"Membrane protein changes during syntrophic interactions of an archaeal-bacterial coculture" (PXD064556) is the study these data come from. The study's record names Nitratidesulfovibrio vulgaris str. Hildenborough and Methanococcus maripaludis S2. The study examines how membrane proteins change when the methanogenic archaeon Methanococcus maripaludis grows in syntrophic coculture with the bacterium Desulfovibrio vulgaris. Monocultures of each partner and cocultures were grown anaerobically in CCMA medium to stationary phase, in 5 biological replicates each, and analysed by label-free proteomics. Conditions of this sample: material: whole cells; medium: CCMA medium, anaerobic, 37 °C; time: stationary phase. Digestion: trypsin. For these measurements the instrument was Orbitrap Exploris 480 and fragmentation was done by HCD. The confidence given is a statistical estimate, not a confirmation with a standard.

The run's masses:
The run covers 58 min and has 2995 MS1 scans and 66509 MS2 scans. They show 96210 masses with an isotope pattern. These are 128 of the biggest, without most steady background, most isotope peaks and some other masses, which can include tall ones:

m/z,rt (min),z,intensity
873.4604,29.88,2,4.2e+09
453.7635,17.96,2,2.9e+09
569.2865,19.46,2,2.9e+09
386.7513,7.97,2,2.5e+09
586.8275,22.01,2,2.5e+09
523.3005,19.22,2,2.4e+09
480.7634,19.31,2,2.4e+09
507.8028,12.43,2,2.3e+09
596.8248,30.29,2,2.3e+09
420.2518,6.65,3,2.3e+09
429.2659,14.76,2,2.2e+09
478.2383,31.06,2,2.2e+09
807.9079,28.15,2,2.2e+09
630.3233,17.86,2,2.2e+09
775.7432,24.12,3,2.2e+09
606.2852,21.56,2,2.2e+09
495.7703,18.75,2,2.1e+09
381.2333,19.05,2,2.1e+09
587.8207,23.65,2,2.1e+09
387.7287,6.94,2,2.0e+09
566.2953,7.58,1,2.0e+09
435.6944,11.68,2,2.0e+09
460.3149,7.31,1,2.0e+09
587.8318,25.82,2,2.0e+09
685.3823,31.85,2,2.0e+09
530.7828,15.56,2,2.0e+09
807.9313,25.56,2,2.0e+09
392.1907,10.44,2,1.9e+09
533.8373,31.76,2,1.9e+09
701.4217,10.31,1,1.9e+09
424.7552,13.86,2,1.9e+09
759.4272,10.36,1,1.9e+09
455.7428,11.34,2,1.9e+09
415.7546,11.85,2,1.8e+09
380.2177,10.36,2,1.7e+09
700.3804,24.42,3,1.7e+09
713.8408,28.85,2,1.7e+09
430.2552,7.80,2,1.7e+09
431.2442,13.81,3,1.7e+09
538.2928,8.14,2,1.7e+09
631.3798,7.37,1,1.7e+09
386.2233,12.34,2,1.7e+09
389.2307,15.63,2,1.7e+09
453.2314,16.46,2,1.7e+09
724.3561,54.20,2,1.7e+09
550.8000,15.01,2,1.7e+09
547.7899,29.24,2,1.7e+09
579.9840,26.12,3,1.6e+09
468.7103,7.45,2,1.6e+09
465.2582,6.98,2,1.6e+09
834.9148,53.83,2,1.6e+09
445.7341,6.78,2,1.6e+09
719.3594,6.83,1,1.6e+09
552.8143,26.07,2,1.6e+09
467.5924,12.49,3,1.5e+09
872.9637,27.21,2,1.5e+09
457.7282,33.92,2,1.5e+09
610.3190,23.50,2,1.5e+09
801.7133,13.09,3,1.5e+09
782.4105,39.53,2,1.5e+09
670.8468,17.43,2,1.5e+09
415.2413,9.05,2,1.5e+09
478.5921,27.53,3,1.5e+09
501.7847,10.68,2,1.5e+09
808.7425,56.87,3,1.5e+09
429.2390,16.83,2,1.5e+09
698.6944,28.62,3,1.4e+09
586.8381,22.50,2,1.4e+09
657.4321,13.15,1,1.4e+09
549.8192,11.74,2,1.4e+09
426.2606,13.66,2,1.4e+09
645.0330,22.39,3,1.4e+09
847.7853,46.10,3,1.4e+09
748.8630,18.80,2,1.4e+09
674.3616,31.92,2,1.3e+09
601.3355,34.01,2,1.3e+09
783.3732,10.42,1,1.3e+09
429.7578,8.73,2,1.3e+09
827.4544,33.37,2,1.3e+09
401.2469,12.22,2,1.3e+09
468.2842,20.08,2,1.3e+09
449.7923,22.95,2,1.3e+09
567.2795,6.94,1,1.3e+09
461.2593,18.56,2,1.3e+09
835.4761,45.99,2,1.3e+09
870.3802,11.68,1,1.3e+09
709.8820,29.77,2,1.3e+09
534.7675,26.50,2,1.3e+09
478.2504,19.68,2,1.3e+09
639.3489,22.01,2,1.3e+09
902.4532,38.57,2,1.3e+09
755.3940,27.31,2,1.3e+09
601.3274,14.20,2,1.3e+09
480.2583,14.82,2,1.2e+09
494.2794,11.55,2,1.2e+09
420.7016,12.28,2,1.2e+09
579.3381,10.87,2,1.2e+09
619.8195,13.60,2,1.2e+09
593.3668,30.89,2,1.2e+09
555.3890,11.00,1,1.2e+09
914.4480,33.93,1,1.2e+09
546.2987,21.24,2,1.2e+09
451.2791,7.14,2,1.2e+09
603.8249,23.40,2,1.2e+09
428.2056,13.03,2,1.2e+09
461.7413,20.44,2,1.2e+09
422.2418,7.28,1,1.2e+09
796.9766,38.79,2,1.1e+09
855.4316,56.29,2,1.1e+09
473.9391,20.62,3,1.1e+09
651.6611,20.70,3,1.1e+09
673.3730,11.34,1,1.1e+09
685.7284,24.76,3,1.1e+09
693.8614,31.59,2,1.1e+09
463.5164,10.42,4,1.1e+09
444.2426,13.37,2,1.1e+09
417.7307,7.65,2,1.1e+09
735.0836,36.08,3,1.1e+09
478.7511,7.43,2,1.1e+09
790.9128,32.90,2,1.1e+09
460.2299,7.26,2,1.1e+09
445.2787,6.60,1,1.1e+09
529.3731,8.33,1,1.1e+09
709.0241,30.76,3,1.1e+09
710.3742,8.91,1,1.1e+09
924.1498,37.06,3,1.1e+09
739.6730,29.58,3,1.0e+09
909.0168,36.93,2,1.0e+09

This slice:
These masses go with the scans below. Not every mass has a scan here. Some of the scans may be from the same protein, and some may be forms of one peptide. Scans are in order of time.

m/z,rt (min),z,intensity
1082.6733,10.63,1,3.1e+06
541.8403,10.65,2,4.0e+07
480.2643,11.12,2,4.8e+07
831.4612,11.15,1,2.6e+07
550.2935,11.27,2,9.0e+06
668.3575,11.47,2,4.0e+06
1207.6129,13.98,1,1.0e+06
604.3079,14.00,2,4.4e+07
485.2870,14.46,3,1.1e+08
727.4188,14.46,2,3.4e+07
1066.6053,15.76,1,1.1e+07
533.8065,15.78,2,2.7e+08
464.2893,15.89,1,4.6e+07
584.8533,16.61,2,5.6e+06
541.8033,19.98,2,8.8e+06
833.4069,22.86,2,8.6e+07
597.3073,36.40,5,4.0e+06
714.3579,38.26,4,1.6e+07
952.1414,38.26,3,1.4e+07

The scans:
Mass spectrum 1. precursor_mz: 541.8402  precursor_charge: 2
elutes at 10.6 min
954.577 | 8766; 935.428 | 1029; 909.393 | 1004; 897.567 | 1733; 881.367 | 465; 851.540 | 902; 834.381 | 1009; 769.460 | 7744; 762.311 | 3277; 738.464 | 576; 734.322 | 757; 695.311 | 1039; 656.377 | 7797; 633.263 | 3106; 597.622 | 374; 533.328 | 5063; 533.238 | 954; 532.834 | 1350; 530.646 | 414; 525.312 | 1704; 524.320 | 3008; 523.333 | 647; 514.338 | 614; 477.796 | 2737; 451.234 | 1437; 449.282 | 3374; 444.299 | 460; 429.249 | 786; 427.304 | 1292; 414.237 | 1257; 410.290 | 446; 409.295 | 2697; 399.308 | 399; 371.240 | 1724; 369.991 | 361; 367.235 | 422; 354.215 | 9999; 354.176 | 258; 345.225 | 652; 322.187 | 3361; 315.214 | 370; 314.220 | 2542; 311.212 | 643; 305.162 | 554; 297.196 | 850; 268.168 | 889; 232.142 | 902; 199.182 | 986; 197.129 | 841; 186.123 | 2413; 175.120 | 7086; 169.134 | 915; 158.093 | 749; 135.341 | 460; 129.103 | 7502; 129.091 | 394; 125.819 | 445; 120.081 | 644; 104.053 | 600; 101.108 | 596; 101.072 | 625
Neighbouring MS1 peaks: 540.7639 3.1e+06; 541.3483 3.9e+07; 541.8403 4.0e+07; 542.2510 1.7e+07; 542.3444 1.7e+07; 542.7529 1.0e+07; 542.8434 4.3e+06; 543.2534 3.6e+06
Plausible peptides:
* KGKLDPVIGR (very strong, 99%)
Protein: Chaperone protein ClpB (clpB, Q72AW6, Nitratidesulfovibrio vulgaris)
Fragment annotation:
- 101.108: a1
- 158.093: y1-NH3
- 169.134: internal PV-CO
- 175.120: y1
- 186.123: b2
- 197.129: internal PV
- 232.142: y2
- 297.196: b3-NH3
- 314.220: b3
- 345.225: y3
- 367.235: internal PVIG
- 399.308: a4
- 409.295: b4-H2O
- 414.237: internal GKLD
- 427.304: b4
- 444.299: y4
- 449.282: y8 2+
- 477.796: y9 2+
- 524.320: b5-H2O
- 525.312: b5-NH3
- 532.834: prec-H2O 2+
- 533.328: prec-NH3 2+
- 656.377: y6
- 769.460: y7
- 851.540: b8
- 954.577: y9

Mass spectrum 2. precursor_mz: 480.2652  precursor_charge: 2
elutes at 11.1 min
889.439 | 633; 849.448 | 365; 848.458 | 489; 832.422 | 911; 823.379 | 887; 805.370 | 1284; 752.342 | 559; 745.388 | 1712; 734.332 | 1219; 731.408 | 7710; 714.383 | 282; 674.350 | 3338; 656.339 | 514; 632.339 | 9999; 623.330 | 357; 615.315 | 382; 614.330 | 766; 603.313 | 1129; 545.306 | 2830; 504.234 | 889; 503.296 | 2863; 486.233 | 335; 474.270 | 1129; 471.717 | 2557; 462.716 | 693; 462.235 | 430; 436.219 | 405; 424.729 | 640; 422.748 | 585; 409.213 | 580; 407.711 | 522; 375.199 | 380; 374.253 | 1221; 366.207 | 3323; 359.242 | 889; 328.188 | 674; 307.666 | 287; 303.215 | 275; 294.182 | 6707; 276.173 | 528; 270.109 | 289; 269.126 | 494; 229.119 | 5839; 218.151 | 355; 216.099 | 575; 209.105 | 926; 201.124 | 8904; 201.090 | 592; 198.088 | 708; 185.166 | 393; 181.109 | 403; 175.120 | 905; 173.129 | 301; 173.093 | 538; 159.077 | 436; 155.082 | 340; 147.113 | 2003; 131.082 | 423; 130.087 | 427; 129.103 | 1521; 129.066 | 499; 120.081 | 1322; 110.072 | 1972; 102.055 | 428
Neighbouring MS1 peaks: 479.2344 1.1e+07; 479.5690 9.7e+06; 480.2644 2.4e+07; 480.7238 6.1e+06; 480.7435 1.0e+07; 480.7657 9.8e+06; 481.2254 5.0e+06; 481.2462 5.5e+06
Plausible peptides:
* DLVEEARK (very strong, 99%)
Protein: Chaperone protein ClpB (clpB, Q72AW6, Nitratidesulfovibrio vulgaris)
Fragment annotation:
- 102.055: immonium E
- 129.103: y1-H2O
- 130.087: y1-NH3
- 147.113: y1
- 201.124: a2
- 229.119: b2
- 303.215: y2
- 307.666: y5-H2O 2+
- 328.188: b3
- 366.207: y6 2+
- 374.253: y3
- 422.748: y7 2+
- 486.233: internal EEAR
- 503.296: y4
- 614.330: y5-H2O
- 615.315: y5-NH3
- 632.339: y5
- 714.383: y6-NH3
- 731.408: y6
Probably mixed in: AGSAEADALR, 2+, precursor 480.74. Ions: b2 129.066, y1 175.120, b3 216.099, y3 359.242, y4 474.270, y5 545.306, y6 674.350, y7 745.388, y8 832.422, y9 889.439

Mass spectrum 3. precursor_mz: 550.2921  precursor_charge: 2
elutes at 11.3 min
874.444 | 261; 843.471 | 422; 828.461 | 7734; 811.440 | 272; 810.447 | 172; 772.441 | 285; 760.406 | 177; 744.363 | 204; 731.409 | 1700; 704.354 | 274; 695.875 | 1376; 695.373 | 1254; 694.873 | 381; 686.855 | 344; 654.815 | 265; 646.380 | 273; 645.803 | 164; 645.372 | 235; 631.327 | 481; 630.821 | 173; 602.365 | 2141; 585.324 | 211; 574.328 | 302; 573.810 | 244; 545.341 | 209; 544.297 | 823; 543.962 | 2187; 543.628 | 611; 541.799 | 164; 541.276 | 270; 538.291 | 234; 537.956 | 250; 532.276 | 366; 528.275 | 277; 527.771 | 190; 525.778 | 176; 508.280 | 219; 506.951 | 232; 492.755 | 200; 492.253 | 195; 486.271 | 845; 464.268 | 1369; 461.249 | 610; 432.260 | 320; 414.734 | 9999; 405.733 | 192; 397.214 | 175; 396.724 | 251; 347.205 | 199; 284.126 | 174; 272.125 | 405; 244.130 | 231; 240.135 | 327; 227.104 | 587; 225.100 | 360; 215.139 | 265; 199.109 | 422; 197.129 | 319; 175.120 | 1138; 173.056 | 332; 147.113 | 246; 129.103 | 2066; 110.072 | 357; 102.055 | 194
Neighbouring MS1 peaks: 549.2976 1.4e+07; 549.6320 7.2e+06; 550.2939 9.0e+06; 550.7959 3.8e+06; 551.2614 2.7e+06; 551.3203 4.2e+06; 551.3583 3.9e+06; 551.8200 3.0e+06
Plausible peptides:
* GDVPEGLKER (very strong, 99%)
Protein: Chaperone protein ClpB (clpB, Q72AW6, Nitratidesulfovibrio vulgaris)
Fragment annotation:
- 102.055: immonium E
- 173.056: b2
- 175.120: y1
- 197.129: internal VP
- 199.109: internal PE-CO
- 227.104: internal PE
- 244.130: a3
- 272.125: b3
- 284.126: internal PEG
- 405.733: y7-H2O 2+
- 414.734: y7 2+
- 432.260: y3
- 464.268: y8 2+
- 545.341: y4
- 602.365: y5
- 731.409: y6
- 810.447: y7-H2O
- 811.440: y7-NH3
- 828.461: y7

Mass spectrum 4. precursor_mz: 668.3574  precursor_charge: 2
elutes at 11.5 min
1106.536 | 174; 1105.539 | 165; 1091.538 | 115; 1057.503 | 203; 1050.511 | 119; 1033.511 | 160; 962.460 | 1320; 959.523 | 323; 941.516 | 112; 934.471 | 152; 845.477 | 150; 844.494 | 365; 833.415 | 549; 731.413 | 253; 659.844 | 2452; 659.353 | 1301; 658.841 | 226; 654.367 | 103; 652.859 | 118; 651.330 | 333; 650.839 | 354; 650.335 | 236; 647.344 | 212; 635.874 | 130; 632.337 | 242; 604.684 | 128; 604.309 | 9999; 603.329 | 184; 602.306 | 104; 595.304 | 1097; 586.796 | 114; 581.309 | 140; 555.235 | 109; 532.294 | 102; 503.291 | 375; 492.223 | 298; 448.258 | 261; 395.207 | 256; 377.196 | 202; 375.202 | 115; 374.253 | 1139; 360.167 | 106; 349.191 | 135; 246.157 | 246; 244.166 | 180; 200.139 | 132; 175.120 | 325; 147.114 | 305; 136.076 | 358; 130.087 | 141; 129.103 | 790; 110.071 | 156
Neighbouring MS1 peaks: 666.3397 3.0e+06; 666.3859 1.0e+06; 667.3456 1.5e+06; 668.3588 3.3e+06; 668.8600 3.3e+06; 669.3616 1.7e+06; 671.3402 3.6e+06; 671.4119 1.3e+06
Against scan 2, this peptide measures about 376.18 Da heavier. Shared peaks include that scan's y1, y3, y4, y5 and y6.
Plausible peptides:
* YGRDLVEEARK (very strong, 99%)
Protein: Chaperone protein ClpB (clpB, Q72AW6, Nitratidesulfovibrio vulgaris)
Fragment annotation:
- 129.103: y1-H2O
- 130.087: y1-NH3
- 136.076: immonium Y
- 147.114: y1
- 360.167: b3-NH3
- 374.253: y3
- 377.196: b3
- 492.223: b4
- 503.291: y4
- 586.796: b10-NH3 2+
- 595.304: b10 2+
- 632.337: y5
- 659.353: prec-H2O 2+
- 659.844: prec-NH3 2+
- 731.413: y6
- 833.415: b7
- 844.494: y7
- 934.471: a8
- 941.516: y8-H2O
- 959.523: y8
- 962.460: b8
- 1033.511: b9

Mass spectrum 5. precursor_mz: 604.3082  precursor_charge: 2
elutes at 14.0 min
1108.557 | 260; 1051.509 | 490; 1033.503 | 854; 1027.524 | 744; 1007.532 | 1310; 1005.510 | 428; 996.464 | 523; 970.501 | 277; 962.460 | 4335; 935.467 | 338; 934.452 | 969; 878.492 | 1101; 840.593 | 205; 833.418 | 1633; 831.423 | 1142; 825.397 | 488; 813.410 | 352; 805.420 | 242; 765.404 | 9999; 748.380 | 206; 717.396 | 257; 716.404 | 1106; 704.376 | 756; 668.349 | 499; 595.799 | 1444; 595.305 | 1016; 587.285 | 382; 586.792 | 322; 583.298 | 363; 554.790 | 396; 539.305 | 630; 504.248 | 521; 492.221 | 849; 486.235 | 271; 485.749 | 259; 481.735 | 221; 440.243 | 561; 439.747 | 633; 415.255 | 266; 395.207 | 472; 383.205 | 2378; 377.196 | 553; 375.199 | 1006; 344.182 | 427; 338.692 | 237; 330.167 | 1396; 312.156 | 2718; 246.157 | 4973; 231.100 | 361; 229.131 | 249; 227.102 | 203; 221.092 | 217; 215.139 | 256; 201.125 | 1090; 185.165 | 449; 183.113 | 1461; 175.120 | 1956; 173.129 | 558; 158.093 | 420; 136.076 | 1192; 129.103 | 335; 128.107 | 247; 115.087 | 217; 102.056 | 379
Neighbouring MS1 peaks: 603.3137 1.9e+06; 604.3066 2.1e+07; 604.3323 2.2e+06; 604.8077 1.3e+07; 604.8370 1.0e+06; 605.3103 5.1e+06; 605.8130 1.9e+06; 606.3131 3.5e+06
Compared with scan 4, this peptide measures about 128.10 Da lighter. Recurring here: that scan's b3, b4, b7, b8 and b9. Shifted by that mass: scan 4's y3 to 246.157 (y2 here), y4 to 375.199 (y3 here), y5 to 504.248 (y4 here), y7 to 716.404 (y6 here), y8 to 831.423 (y7 here).
Plausible peptides:
* YGRDLVEEAR (very strong, 99%)
Protein: Chaperone protein ClpB (clpB, Q72AW6, Nitratidesulfovibrio vulgaris)
Fragment annotation:
- 102.056: immonium E
- 136.076: immonium Y
- 158.093: y1-NH3
- 175.120: y1
- 221.092: b2
- 229.131: y2-NH3
- 246.157: y2
- 344.182: b6-NH3 2+
- 375.199: y3
- 377.196: b3
- 481.735: b8 2+
- 485.749: y8-NH3 2+
- 486.235: y4-H2O
- 492.221: b4
- 504.248: y4
- 595.305: prec-H2O 2+
- 595.799: prec-NH3 2+
- 704.376: b6
- 716.404: y6
- 805.420: a7
- 813.410: y7-H2O
- 831.423: y7
- 833.418: b7
- 962.460: b8
- 970.501: y8-NH3
- 1005.510: a9
- 1027.524: y9-NH3
- 1033.503: b9
Probably mixed in: VTELPEVQHR, 2+, precursor 604.33. Ions: b2 201.125, b3 330.167, y4 539.305, y5 668.349, y6 765.404, y7 878.492, y8 1007.532

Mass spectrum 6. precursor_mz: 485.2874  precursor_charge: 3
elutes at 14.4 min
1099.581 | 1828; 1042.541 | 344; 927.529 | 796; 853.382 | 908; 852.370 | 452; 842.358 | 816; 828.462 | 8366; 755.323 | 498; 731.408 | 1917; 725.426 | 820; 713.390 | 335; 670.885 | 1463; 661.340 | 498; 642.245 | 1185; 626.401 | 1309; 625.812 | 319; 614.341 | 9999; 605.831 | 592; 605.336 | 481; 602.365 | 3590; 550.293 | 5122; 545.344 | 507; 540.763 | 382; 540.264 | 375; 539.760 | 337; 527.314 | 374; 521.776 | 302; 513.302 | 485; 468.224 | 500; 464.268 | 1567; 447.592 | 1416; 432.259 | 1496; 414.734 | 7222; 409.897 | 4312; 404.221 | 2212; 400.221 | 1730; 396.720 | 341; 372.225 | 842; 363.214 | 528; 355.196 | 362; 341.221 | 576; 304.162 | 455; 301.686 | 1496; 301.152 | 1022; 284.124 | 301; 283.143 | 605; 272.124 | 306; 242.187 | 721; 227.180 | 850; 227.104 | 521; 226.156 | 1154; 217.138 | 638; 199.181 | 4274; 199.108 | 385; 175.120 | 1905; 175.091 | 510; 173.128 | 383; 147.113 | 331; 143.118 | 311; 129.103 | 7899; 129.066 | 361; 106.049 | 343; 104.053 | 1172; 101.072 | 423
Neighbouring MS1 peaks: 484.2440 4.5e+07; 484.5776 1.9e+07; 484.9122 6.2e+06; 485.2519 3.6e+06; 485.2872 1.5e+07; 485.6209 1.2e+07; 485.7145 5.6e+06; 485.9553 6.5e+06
Relative to scan 3, the neutral mass is about 354.27 Da heavier. Recurring here: that scan's y1, y3, y4, y5, y6, y7, y7 2+ and y8 2+.
Plausible peptides:
* ILKGDVPEGLKER (very strong, 99%)
Protein: Chaperone protein ClpB (clpB, Q72AW6, Nitratidesulfovibrio vulgaris)
Fragment annotation:
- 175.120: y1
- 199.108: internal PE-CO
- 199.181: a2
- 227.104: internal PE
- 242.187: internal LK
- 272.124: internal GDV
- 284.124: internal PEG
- 301.152: internal KGD
- 301.686: y5 2+
- 304.162: y2
- 400.221: internal KGDV
- 409.897: y11 3+
- 414.734: y7 2+
- 432.259: y3
- 447.592: y12 3+
- 464.268: y8 2+
- 545.344: y4
- 550.293: y10 2+
- 602.365: y5
- 605.336: y11-H2O 2+
- 605.831: y11-NH3 2+
- 614.341: y11 2+
- 670.885: y12 2+
- 731.408: y6
- 828.462: y7
- 927.529: y8
- 1099.581: y10

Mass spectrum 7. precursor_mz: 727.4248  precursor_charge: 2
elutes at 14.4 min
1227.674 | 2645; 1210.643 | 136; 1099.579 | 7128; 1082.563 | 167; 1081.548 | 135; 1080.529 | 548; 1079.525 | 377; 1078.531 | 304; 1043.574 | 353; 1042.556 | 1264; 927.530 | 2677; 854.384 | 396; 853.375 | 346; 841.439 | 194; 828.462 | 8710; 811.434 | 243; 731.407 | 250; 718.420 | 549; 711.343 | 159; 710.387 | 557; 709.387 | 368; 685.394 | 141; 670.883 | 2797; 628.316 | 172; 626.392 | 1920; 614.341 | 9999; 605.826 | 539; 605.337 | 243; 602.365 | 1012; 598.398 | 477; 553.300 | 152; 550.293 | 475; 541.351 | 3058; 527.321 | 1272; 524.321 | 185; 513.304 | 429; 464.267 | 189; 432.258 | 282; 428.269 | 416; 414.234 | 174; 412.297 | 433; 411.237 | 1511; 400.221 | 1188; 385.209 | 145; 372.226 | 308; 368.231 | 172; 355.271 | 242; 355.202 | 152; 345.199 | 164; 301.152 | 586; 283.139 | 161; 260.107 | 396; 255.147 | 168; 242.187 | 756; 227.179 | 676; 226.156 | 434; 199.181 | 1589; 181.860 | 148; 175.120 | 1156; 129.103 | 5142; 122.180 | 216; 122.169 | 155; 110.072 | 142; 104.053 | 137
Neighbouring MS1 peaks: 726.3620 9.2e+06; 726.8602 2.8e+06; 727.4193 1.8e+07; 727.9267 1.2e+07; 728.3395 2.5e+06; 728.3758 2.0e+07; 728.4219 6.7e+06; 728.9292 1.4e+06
Same neutral mass as scan 6, at another charge and at about the same time. Recurring here: that scan's y6, y7, y8, y8 2+, y10, y10 2+, y11 2+ and y12 2+.
Plausible peptides:
* ILKGDVPEGLKER (very strong, 99%)
Protein: Chaperone protein ClpB (clpB, Q72AW6, Nitratidesulfovibrio vulgaris)
Fragment annotation:
- 175.120: y1
- 199.181: a2
- 227.179: b2
- 242.187: internal LK
- 301.152: internal KGD
- 355.271: b3
- 400.221: internal KGDV
- 412.297: b4
- 414.234: internal LKGD
- 432.258: y3
- 464.267: y8 2+
- 527.321: b5
- 550.293: y10 2+
- 598.398: a6
- 602.365: y5
- 605.337: y11-H2O 2+
- 605.826: y11-NH3 2+
- 614.341: y11 2+
- 626.392: b6
- 670.883: y12 2+
- 718.420: prec-H2O 2+
- 731.407: y6
- 811.434: y7-NH3
- 828.462: y7
- 927.530: y8
- 1042.556: y9
- 1099.579: y10
- 1210.643: y11-NH3
- 1227.674: y11

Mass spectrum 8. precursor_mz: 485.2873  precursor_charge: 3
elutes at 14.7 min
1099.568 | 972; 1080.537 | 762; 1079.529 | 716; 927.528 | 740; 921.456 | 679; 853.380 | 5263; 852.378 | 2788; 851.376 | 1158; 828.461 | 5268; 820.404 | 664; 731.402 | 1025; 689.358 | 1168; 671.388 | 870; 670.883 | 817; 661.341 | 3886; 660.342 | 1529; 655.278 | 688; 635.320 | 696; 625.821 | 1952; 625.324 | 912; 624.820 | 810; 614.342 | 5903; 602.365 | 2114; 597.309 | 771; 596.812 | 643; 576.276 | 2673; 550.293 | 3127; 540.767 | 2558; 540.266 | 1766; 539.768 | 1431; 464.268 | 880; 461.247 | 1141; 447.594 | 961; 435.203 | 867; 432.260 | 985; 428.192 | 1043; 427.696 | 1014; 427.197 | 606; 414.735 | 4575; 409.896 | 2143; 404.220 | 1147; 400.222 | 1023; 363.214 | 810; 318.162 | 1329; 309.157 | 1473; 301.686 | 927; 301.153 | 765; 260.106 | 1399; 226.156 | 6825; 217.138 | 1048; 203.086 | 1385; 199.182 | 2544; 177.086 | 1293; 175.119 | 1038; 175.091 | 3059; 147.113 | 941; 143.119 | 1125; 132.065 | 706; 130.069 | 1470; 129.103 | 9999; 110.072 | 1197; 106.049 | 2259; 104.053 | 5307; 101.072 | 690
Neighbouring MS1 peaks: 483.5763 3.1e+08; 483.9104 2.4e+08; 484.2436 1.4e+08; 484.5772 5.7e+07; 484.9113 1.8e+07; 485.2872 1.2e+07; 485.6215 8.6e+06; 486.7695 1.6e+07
The same precursor as scan 6 and at about the same time. Recurring here: scan 6's y7 2+, y8, y8 2+, y10 2+, y11 2+, y11 3+, y12 2+ and y12 3+.
Plausible peptides:
* ILKGDVPEGLKER (very strong, 99%)
Protein: Chaperone protein ClpB (clpB, Q72AW6, Nitratidesulfovibrio vulgaris)
Fragment annotation:
- 175.119: y1
- 199.182: a2
- 301.153: internal KGD
- 301.686: y5 2+
- 400.222: internal KGDV
- 409.896: y11 3+
- 414.735: y7 2+
- 432.260: y3
- 447.594: y12 3+
- 464.268: y8 2+
- 550.293: y10 2+
- 602.365: y5
- 614.342: y11 2+
- 670.883: y12 2+
- 671.388: y12 2+ M+1
- 731.402: y6
- 828.461: y7
- 927.528: y8

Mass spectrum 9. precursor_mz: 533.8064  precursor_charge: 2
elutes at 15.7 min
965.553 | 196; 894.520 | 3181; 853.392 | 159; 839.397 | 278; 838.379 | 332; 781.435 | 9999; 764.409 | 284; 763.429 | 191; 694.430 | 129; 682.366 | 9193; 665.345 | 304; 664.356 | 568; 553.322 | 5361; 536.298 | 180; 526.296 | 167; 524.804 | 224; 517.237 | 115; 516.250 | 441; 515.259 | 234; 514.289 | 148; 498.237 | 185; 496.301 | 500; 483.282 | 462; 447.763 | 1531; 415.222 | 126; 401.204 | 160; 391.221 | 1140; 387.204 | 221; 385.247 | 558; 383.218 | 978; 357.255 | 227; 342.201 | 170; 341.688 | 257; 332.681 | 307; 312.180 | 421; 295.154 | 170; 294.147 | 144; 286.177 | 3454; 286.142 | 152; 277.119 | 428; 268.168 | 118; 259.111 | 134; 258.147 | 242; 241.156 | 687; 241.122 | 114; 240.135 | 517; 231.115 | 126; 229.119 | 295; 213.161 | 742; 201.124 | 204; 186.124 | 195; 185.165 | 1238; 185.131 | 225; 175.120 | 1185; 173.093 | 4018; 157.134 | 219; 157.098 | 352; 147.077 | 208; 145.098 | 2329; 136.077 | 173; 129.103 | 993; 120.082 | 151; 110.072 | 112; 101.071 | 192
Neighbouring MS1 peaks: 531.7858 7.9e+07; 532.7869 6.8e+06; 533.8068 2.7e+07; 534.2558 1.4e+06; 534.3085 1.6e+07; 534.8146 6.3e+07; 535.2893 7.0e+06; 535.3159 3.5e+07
Plausible peptides:
* TAIVEGLAHR (very strong, 99%)
Protein: Chaperone protein ClpB (clpB, Q72AW6, Nitratidesulfovibrio vulgaris)
Fragment annotation:
- 110.072: immonium H
- 145.098: a2
- 157.134: internal AI-CO
- 173.093: b2
- 175.120: y1
- 185.131: internal AI
- 185.165: internal IV-CO
- 201.124: internal VE-CO
- 213.161: internal IV
- 229.119: internal VE
- 268.168: b3-H2O
- 286.142: internal VEG
- 286.177: b3
- 295.154: y2-NH3
- 312.180: y2
- 332.681: y6-H2O 2+
- 341.688: y6 2+
- 383.218: y3
- 385.247: b4
- 391.221: y7 2+
- 447.763: y8 2+
- 483.282: y9 2+
- 496.301: y4
- 514.289: b5
- 524.804: prec-H2O 2+
- 536.298: y5-NH3
- 553.322: y5
- 664.356: y6-H2O
- 665.345: y6-NH3
- 682.366: y6
- 763.429: y7-H2O
- 764.409: y7-NH3
- 781.435: y7
- 894.520: y8
- 965.553: y9

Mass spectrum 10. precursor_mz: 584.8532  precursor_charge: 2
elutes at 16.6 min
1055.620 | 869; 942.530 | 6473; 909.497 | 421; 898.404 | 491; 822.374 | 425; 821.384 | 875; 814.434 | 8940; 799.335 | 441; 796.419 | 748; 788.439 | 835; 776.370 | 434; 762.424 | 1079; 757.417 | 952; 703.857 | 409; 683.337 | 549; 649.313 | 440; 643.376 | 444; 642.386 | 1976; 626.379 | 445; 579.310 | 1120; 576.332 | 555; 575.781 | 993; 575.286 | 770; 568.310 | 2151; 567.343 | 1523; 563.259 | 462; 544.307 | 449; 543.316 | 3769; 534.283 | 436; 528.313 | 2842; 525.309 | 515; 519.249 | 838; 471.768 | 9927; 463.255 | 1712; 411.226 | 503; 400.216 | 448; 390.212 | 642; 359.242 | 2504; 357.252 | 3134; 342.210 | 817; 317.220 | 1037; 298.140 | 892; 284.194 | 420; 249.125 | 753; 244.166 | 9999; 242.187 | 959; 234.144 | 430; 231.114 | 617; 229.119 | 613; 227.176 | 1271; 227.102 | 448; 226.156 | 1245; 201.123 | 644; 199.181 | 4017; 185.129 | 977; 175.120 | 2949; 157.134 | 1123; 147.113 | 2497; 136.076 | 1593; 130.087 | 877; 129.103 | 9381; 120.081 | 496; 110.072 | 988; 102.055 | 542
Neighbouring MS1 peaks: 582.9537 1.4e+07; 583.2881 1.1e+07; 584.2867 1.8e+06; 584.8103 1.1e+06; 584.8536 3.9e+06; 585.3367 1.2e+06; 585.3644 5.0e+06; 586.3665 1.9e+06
Relative to scan 7, this peptide measures about 285.14 Da lighter. Shared peaks include scan 7's b2. Moved by the same mass: scan 7's y3 to 147.113 (y1 here), y5 to 317.220 (y3 here), y7 to 543.316 (y5 here), y8 to 642.386 (y6 here), y9 to 757.417 (y7 here).
Plausible peptides:
* ILKGDVPEGLK (very strong, 99%)
Protein: Chaperone protein ClpB (clpB, Q72AW6, Nitratidesulfovibrio vulgaris)
Fragment annotation:
- 102.055: immonium E
- 129.103: y1-H2O
- 130.087: y1-NH3
- 147.113: y1
- 199.181: a2
- 227.102: internal PE
- 227.176: b2
- 242.187: y2-H2O
- 317.220: y3
- 463.255: y9-NH3 2+
- 471.768: y9 2+
- 525.309: y5-H2O
- 528.313: y10 2+
- 543.316: y5
- 642.386: y6
- 757.417: y7
- 796.419: y8-H2O
- 814.434: y8
- 942.530: y9
- 1055.620: y10

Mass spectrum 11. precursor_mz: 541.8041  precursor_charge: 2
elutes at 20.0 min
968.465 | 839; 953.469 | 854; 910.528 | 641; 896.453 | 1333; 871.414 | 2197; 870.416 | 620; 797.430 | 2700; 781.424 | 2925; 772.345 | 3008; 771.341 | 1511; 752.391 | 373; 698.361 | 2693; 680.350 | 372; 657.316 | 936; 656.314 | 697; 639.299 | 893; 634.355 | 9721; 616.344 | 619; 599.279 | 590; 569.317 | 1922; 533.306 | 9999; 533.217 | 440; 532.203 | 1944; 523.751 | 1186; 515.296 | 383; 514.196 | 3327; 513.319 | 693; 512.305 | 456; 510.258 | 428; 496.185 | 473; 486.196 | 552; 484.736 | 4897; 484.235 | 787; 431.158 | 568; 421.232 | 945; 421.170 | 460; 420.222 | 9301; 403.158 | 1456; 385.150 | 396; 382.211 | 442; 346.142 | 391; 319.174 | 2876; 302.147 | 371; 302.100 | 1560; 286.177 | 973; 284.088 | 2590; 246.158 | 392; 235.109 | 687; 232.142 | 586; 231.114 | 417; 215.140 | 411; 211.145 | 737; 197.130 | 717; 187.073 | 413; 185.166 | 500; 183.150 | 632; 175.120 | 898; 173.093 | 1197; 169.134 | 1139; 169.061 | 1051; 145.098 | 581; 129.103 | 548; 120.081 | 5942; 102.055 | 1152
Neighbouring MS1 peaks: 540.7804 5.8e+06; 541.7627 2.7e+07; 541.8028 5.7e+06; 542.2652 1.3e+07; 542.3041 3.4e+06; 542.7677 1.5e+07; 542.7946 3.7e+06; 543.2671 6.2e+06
Plausible peptides:
* TAIVEGLAH[Oxidation]R (weak, 40%)
Protein: Chaperone protein ClpB (clpB, Q72AW6, Nitratidesulfovibrio vulgaris), if the peptide is right
Fragment annotation:
- 102.055: immonium E
- 145.098: a2
- 173.093: b2
- 175.120: y1
- 286.177: b3
- 569.317: y5
- 680.350: y6-H2O
- 698.361: y6
- 797.430: y7

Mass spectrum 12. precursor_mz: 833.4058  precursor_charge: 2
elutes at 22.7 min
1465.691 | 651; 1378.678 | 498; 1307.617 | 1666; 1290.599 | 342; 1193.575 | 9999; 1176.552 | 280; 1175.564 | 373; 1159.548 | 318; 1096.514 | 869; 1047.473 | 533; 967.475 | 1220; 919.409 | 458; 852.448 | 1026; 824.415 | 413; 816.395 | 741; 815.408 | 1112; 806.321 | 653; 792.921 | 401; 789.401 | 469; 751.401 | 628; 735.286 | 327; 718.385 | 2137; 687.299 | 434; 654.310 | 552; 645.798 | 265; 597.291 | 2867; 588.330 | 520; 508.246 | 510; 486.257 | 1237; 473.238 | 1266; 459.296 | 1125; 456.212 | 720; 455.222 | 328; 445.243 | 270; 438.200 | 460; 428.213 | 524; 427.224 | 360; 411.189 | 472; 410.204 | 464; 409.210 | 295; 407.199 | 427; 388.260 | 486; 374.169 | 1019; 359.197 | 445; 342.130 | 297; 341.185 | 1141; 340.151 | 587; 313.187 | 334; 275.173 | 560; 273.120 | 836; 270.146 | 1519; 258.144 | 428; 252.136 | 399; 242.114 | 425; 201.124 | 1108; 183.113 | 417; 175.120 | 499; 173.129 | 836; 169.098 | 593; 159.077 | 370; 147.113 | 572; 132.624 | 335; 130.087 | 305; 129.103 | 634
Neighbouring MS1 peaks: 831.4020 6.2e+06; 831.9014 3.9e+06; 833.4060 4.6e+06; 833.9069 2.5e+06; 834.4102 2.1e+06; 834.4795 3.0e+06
Plausible peptides:
* VTSANPEDTYEALQK (very strong, 99%)
Protein: Chaperone protein ClpB (clpB, Q72AW6, Nitratidesulfovibrio vulgaris)
Fragment annotation:
- 129.103: y1-H2O
- 130.087: y1-NH3
- 147.113: y1
- 159.077: internal SA
- 173.129: a2
- 183.113: b2-H2O
- 201.124: b2
- 258.144: y2-NH3
- 270.146: b3-H2O
- 273.120: internal SAN
- 275.173: y2
- 313.187: internal ALQ
- 341.185: b4-H2O
- 342.130: internal PED
- 359.197: b4
- 374.169: internal TSAN
- 388.260: y3
- 445.243: a5
- 455.222: b5-H2O
- 456.212: b5-NH3
- 459.296: y4
- 473.238: b5
- 588.330: y5
- 597.291: y10 2+
- 645.798: y11-NH3 2+
- 654.310: y11 2+
- 735.286: internal PEDTYE
- 751.401: y6
- 852.448: y7
- 967.475: y8
- 1096.514: y9
- 1175.564: y10-H2O
- 1176.552: y10-NH3
- 1193.575: y10
- 1290.599: y11-NH3
- 1307.617: y11
- 1465.691: y13

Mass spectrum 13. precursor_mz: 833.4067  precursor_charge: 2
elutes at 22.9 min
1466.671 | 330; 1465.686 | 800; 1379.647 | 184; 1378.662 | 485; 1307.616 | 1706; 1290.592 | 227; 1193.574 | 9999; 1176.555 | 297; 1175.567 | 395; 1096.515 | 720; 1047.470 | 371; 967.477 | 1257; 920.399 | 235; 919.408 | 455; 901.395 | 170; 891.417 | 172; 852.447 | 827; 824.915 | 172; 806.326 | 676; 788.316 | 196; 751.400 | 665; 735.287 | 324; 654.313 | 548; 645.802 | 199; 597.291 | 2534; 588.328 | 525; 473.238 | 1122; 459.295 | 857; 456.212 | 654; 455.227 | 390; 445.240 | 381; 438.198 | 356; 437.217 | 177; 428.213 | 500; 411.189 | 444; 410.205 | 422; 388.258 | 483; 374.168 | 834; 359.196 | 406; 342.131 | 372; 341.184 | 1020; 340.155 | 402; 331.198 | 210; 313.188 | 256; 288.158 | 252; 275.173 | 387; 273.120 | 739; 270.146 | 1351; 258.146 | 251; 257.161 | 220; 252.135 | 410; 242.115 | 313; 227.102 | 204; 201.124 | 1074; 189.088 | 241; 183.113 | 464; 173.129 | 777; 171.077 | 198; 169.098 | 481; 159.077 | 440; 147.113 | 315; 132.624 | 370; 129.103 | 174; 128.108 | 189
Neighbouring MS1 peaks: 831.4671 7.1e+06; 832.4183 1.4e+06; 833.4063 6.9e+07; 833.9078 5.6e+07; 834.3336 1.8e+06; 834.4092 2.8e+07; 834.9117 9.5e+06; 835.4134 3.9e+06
The same precursor as scan 12 and at about the same time. Recurring here: scan 12's y7, y8, y9, y10, y10 2+, y11, y11 2+ and y13.
Plausible peptides:
* VTSANPEDTYEALQK (very strong, 99%)
Protein: Chaperone protein ClpB (clpB, Q72AW6, Nitratidesulfovibrio vulgaris)
Fragment annotation:
- 129.103: y1-H2O
- 147.113: y1
- 159.077: internal SA
- 171.077: internal TS-H2O
- 173.129: a2
- 183.113: b2-H2O
- 189.088: internal TS
- 201.124: b2
- 227.102: internal PE
- 257.161: y2-H2O
- 258.146: y2-NH3
- 270.146: b3-H2O
- 273.120: internal SAN
- 275.173: y2
- 288.158: b3
- 313.188: internal ALQ
- 331.198: a4
- 341.184: b4-H2O
- 342.131: internal PED
- 359.196: b4
- 374.168: internal TSAN
- 388.258: y3
- 445.240: a5
- 455.227: b5-H2O
- 456.212: b5-NH3
- 459.295: y4
- 473.238: b5
- 597.291: y10 2+
- 645.802: y11-NH3 2+
- 654.313: y11 2+
- 735.287: internal PEDTYE
- 751.400: y6
- 852.447: y7
- 967.477: y8
- 1096.515: y9
- 1175.567: y10-H2O
- 1176.555: y10-NH3
- 1193.574: y10
- 1290.592: y11-NH3
- 1307.616: y11
- 1378.662: y12
- 1465.686: y13

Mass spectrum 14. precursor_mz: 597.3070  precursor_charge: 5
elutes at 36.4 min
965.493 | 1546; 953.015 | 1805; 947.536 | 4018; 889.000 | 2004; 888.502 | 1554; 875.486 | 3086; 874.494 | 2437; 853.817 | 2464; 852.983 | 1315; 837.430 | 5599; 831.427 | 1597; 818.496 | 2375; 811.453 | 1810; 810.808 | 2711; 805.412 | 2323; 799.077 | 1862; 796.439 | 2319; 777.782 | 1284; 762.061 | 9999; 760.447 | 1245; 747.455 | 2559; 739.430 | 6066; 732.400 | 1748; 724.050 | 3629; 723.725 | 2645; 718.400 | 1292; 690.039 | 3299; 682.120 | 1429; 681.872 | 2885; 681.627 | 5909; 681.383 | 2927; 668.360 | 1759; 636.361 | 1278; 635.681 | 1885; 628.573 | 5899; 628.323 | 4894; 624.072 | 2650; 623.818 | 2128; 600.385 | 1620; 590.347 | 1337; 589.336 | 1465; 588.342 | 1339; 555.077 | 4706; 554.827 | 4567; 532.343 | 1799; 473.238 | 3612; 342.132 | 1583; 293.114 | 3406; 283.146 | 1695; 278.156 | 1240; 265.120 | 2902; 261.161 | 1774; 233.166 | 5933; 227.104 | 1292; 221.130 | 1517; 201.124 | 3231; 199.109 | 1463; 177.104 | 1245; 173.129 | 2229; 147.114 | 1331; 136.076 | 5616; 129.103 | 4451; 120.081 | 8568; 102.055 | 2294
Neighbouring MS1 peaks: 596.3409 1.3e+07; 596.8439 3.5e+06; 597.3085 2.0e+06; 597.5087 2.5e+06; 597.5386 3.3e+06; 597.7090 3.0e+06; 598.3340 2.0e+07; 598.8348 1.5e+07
Against scan 13, the neutral mass is about 1316.70 Da heavier. Shared peaks include scan 13's b2, b5 and y1.
Plausible peptides:
* VTSANPEDTYEALQKYGRDLVEEARK (strong, 90%)
Protein: Chaperone protein ClpB (clpB, Q72AW6, Nitratidesulfovibrio vulgaris)
Fragment annotation:
- 102.055: immonium E
- 129.103: y1-H2O
- 136.076: immonium Y
- 147.114: y1
- 173.129: a2
- 201.124: b2
- 342.132: internal PED
- 473.238: b5
- 635.681: y16 3+
- 668.360: y11 2+
- 690.039: y17 3+
- 723.725: y18 3+
- 732.400: y12 2+
- 762.061: y19 3+
- 796.439: y13 2+
- 837.430: y21 3+
- 852.983: y14 2+
- 888.502: y15 2+
- 889.000: y15 2+ M+1
- 953.015: y16 2+

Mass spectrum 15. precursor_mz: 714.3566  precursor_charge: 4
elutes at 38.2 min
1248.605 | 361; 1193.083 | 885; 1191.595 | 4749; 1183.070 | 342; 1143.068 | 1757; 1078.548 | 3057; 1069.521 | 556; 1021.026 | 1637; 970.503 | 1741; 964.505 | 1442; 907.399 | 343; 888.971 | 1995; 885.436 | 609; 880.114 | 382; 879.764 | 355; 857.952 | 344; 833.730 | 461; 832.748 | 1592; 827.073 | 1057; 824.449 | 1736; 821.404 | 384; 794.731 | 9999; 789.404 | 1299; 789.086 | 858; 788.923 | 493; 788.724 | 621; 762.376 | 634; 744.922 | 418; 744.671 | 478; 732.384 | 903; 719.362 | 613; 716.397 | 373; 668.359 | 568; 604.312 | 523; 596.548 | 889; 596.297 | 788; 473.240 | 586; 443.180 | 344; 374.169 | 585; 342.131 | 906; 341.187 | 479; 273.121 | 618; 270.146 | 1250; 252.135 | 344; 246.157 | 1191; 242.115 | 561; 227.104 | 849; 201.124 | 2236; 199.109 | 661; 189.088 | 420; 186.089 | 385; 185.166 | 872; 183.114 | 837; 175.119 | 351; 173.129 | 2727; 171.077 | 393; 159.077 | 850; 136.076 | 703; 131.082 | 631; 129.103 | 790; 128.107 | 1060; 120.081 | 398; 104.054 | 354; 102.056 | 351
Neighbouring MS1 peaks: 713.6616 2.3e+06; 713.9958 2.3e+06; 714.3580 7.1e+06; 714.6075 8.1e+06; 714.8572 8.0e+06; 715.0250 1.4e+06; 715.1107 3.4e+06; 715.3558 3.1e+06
Against scan 14, this peptide measures about 128.10 Da lighter. The peaks in common include scan 14's b2 and b5. Moved by the same mass, divided by the ion's charge: that scan's y11 2+ to 604.312 (y10 2+ here), y12 2+ to 668.359 (y11 2+ here), y13 2+ to 732.384 (y12 2+ here), y14 2+ to 788.923 (y13 2+ here), y15 2+ to 824.449 (y14 2+ here).
Plausible peptides:
* VTSANPEDTYEALQKYGRDLVEEAR (very strong, 99%)
Protein: Chaperone protein ClpB (clpB, Q72AW6, Nitratidesulfovibrio vulgaris)
Fragment annotation:
- 102.056: immonium E
- 131.082: internal SA-CO
- 136.076: immonium Y
- 159.077: internal SA
- 171.077: internal TS-H2O
- 173.129: a2
- 175.119: y1
- 183.114: b2-H2O
- 186.089: internal AN
- 189.088: internal TS
- 199.109: internal PE-CO
- 201.124: b2
- 227.104: internal PE
- 246.157: y2
- 270.146: b3-H2O
- 273.121: internal SAN
- 341.187: b4-H2O
- 342.131: internal PED
- 374.169: internal TSAN
- 443.180: internal PEDT
- 473.240: b5
- 604.312: y10 2+
- 668.359: y11 2+
- 716.397: y6
- 719.362: y18 3+
- 732.384: y12 2+
- 762.376: y19 3+
- 788.923: y13 2+
- 794.731: y20 3+
- 824.449: y14 2+
- 832.748: y21 3+
- 885.436: y23 3+
- 888.971: y15 2+
- 970.503: y16 2+
- 1021.026: y17 2+
- 1069.521: y18-H2O 2+
- 1078.548: y18 2+
- 1143.068: y19 2+
- 1183.070: y20-NH3 2+
- 1191.595: y20 2+
- 1248.605: y21 2+

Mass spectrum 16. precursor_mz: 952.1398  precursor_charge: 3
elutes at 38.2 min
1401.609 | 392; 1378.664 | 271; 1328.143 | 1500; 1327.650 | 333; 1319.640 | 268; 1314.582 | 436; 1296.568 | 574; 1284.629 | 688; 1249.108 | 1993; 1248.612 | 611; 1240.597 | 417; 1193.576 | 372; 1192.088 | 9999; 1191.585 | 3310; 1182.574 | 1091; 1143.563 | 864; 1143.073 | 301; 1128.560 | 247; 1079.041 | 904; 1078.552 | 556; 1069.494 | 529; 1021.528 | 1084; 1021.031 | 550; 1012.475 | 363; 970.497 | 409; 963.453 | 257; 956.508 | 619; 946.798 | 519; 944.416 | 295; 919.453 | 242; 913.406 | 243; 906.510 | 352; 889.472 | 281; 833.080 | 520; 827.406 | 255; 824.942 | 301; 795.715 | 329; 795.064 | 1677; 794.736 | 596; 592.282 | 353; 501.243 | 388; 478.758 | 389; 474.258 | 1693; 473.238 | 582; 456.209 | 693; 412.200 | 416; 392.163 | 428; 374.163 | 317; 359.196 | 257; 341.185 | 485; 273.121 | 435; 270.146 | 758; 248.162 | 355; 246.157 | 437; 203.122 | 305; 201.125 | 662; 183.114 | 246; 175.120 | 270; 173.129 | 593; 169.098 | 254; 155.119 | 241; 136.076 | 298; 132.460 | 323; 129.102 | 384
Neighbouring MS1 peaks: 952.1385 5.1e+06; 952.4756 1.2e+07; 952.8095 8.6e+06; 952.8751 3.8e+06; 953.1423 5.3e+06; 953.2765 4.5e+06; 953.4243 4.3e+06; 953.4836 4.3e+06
Same neutral mass as scan 15, at another charge and at about the same time. Recurring here: scan 15's y1, y2, y16 2+, y17 2+, y18 2+, y19 2+, y20 2+ and y21 2+.
Plausible peptides:
* VTSANPEDTYEALQKYGRDLVEEAR (strong, 90%)
Protein: Chaperone protein ClpB (clpB, Q72AW6, Nitratidesulfovibrio vulgaris)
Fragment annotation:
- 136.076: immonium Y
- 173.129: a2
- 175.120: y1
- 183.114: b2-H2O
- 201.125: b2
- 246.157: y2
- 270.146: b3-H2O
- 273.121: internal SAN
- 341.185: b4-H2O
- 359.196: b4
- 456.209: b5-NH3
- 473.238: b5
- 970.497: y16 2+
- 1012.475: b18 2+
- 1021.031: y17 2+
- 1021.528: y17 2+ M+1
- 1078.552: y18 2+
- 1143.073: y19 2+
- 1182.574: y20-H2O 2+
- 1191.585: y20 2+
- 1240.597: b22 2+
- 1248.612: y21 2+
- 1327.650: y23 2+

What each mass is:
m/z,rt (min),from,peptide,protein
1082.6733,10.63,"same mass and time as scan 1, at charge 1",KGKLDPVIGR,clpB
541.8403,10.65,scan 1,KGKLDPVIGR,clpB
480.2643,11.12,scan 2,DLVEEARK,clpB
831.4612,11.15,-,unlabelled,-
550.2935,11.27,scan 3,GDVPEGLKER,clpB
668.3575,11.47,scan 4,YGRDLVEEARK,clpB
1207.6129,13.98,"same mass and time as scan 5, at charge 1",YGRDLVEEAR,clpB
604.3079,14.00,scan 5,YGRDLVEEAR,clpB
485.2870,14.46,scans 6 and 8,ILKGDVPEGLKER,clpB
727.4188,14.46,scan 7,ILKGDVPEGLKER,clpB
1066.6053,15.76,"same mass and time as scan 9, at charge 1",TAIVEGLAHR,clpB
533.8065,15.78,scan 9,TAIVEGLAHR,clpB
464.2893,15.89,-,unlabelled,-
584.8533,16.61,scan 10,ILKGDVPEGLK,clpB
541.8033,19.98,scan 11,TAIVEGLAH[Oxidation]R (only a guess),"clpB, if the peptide is right"
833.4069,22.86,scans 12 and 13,VTSANPEDTYEALQK,clpB
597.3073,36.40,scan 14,VTSANPEDTYEALQKYGRDLVEEARK,clpB
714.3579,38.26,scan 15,VTSANPEDTYEALQKYGRDLVEEAR,clpB
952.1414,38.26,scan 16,VTSANPEDTYEALQKYGRDLVEEAR,clpB

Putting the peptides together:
- Scans 1, 2, 3, 4, 5, 6, 7, 8, 9, 10, 12, 13, 14, 15 and 16: 11 peptides of Chaperone protein ClpB (clpB, Q72AW6, Nitratidesulfovibrio vulgaris). These scans cover residues 154-188 and 218-240 of its 865 residues. Scan 11 may belong here too.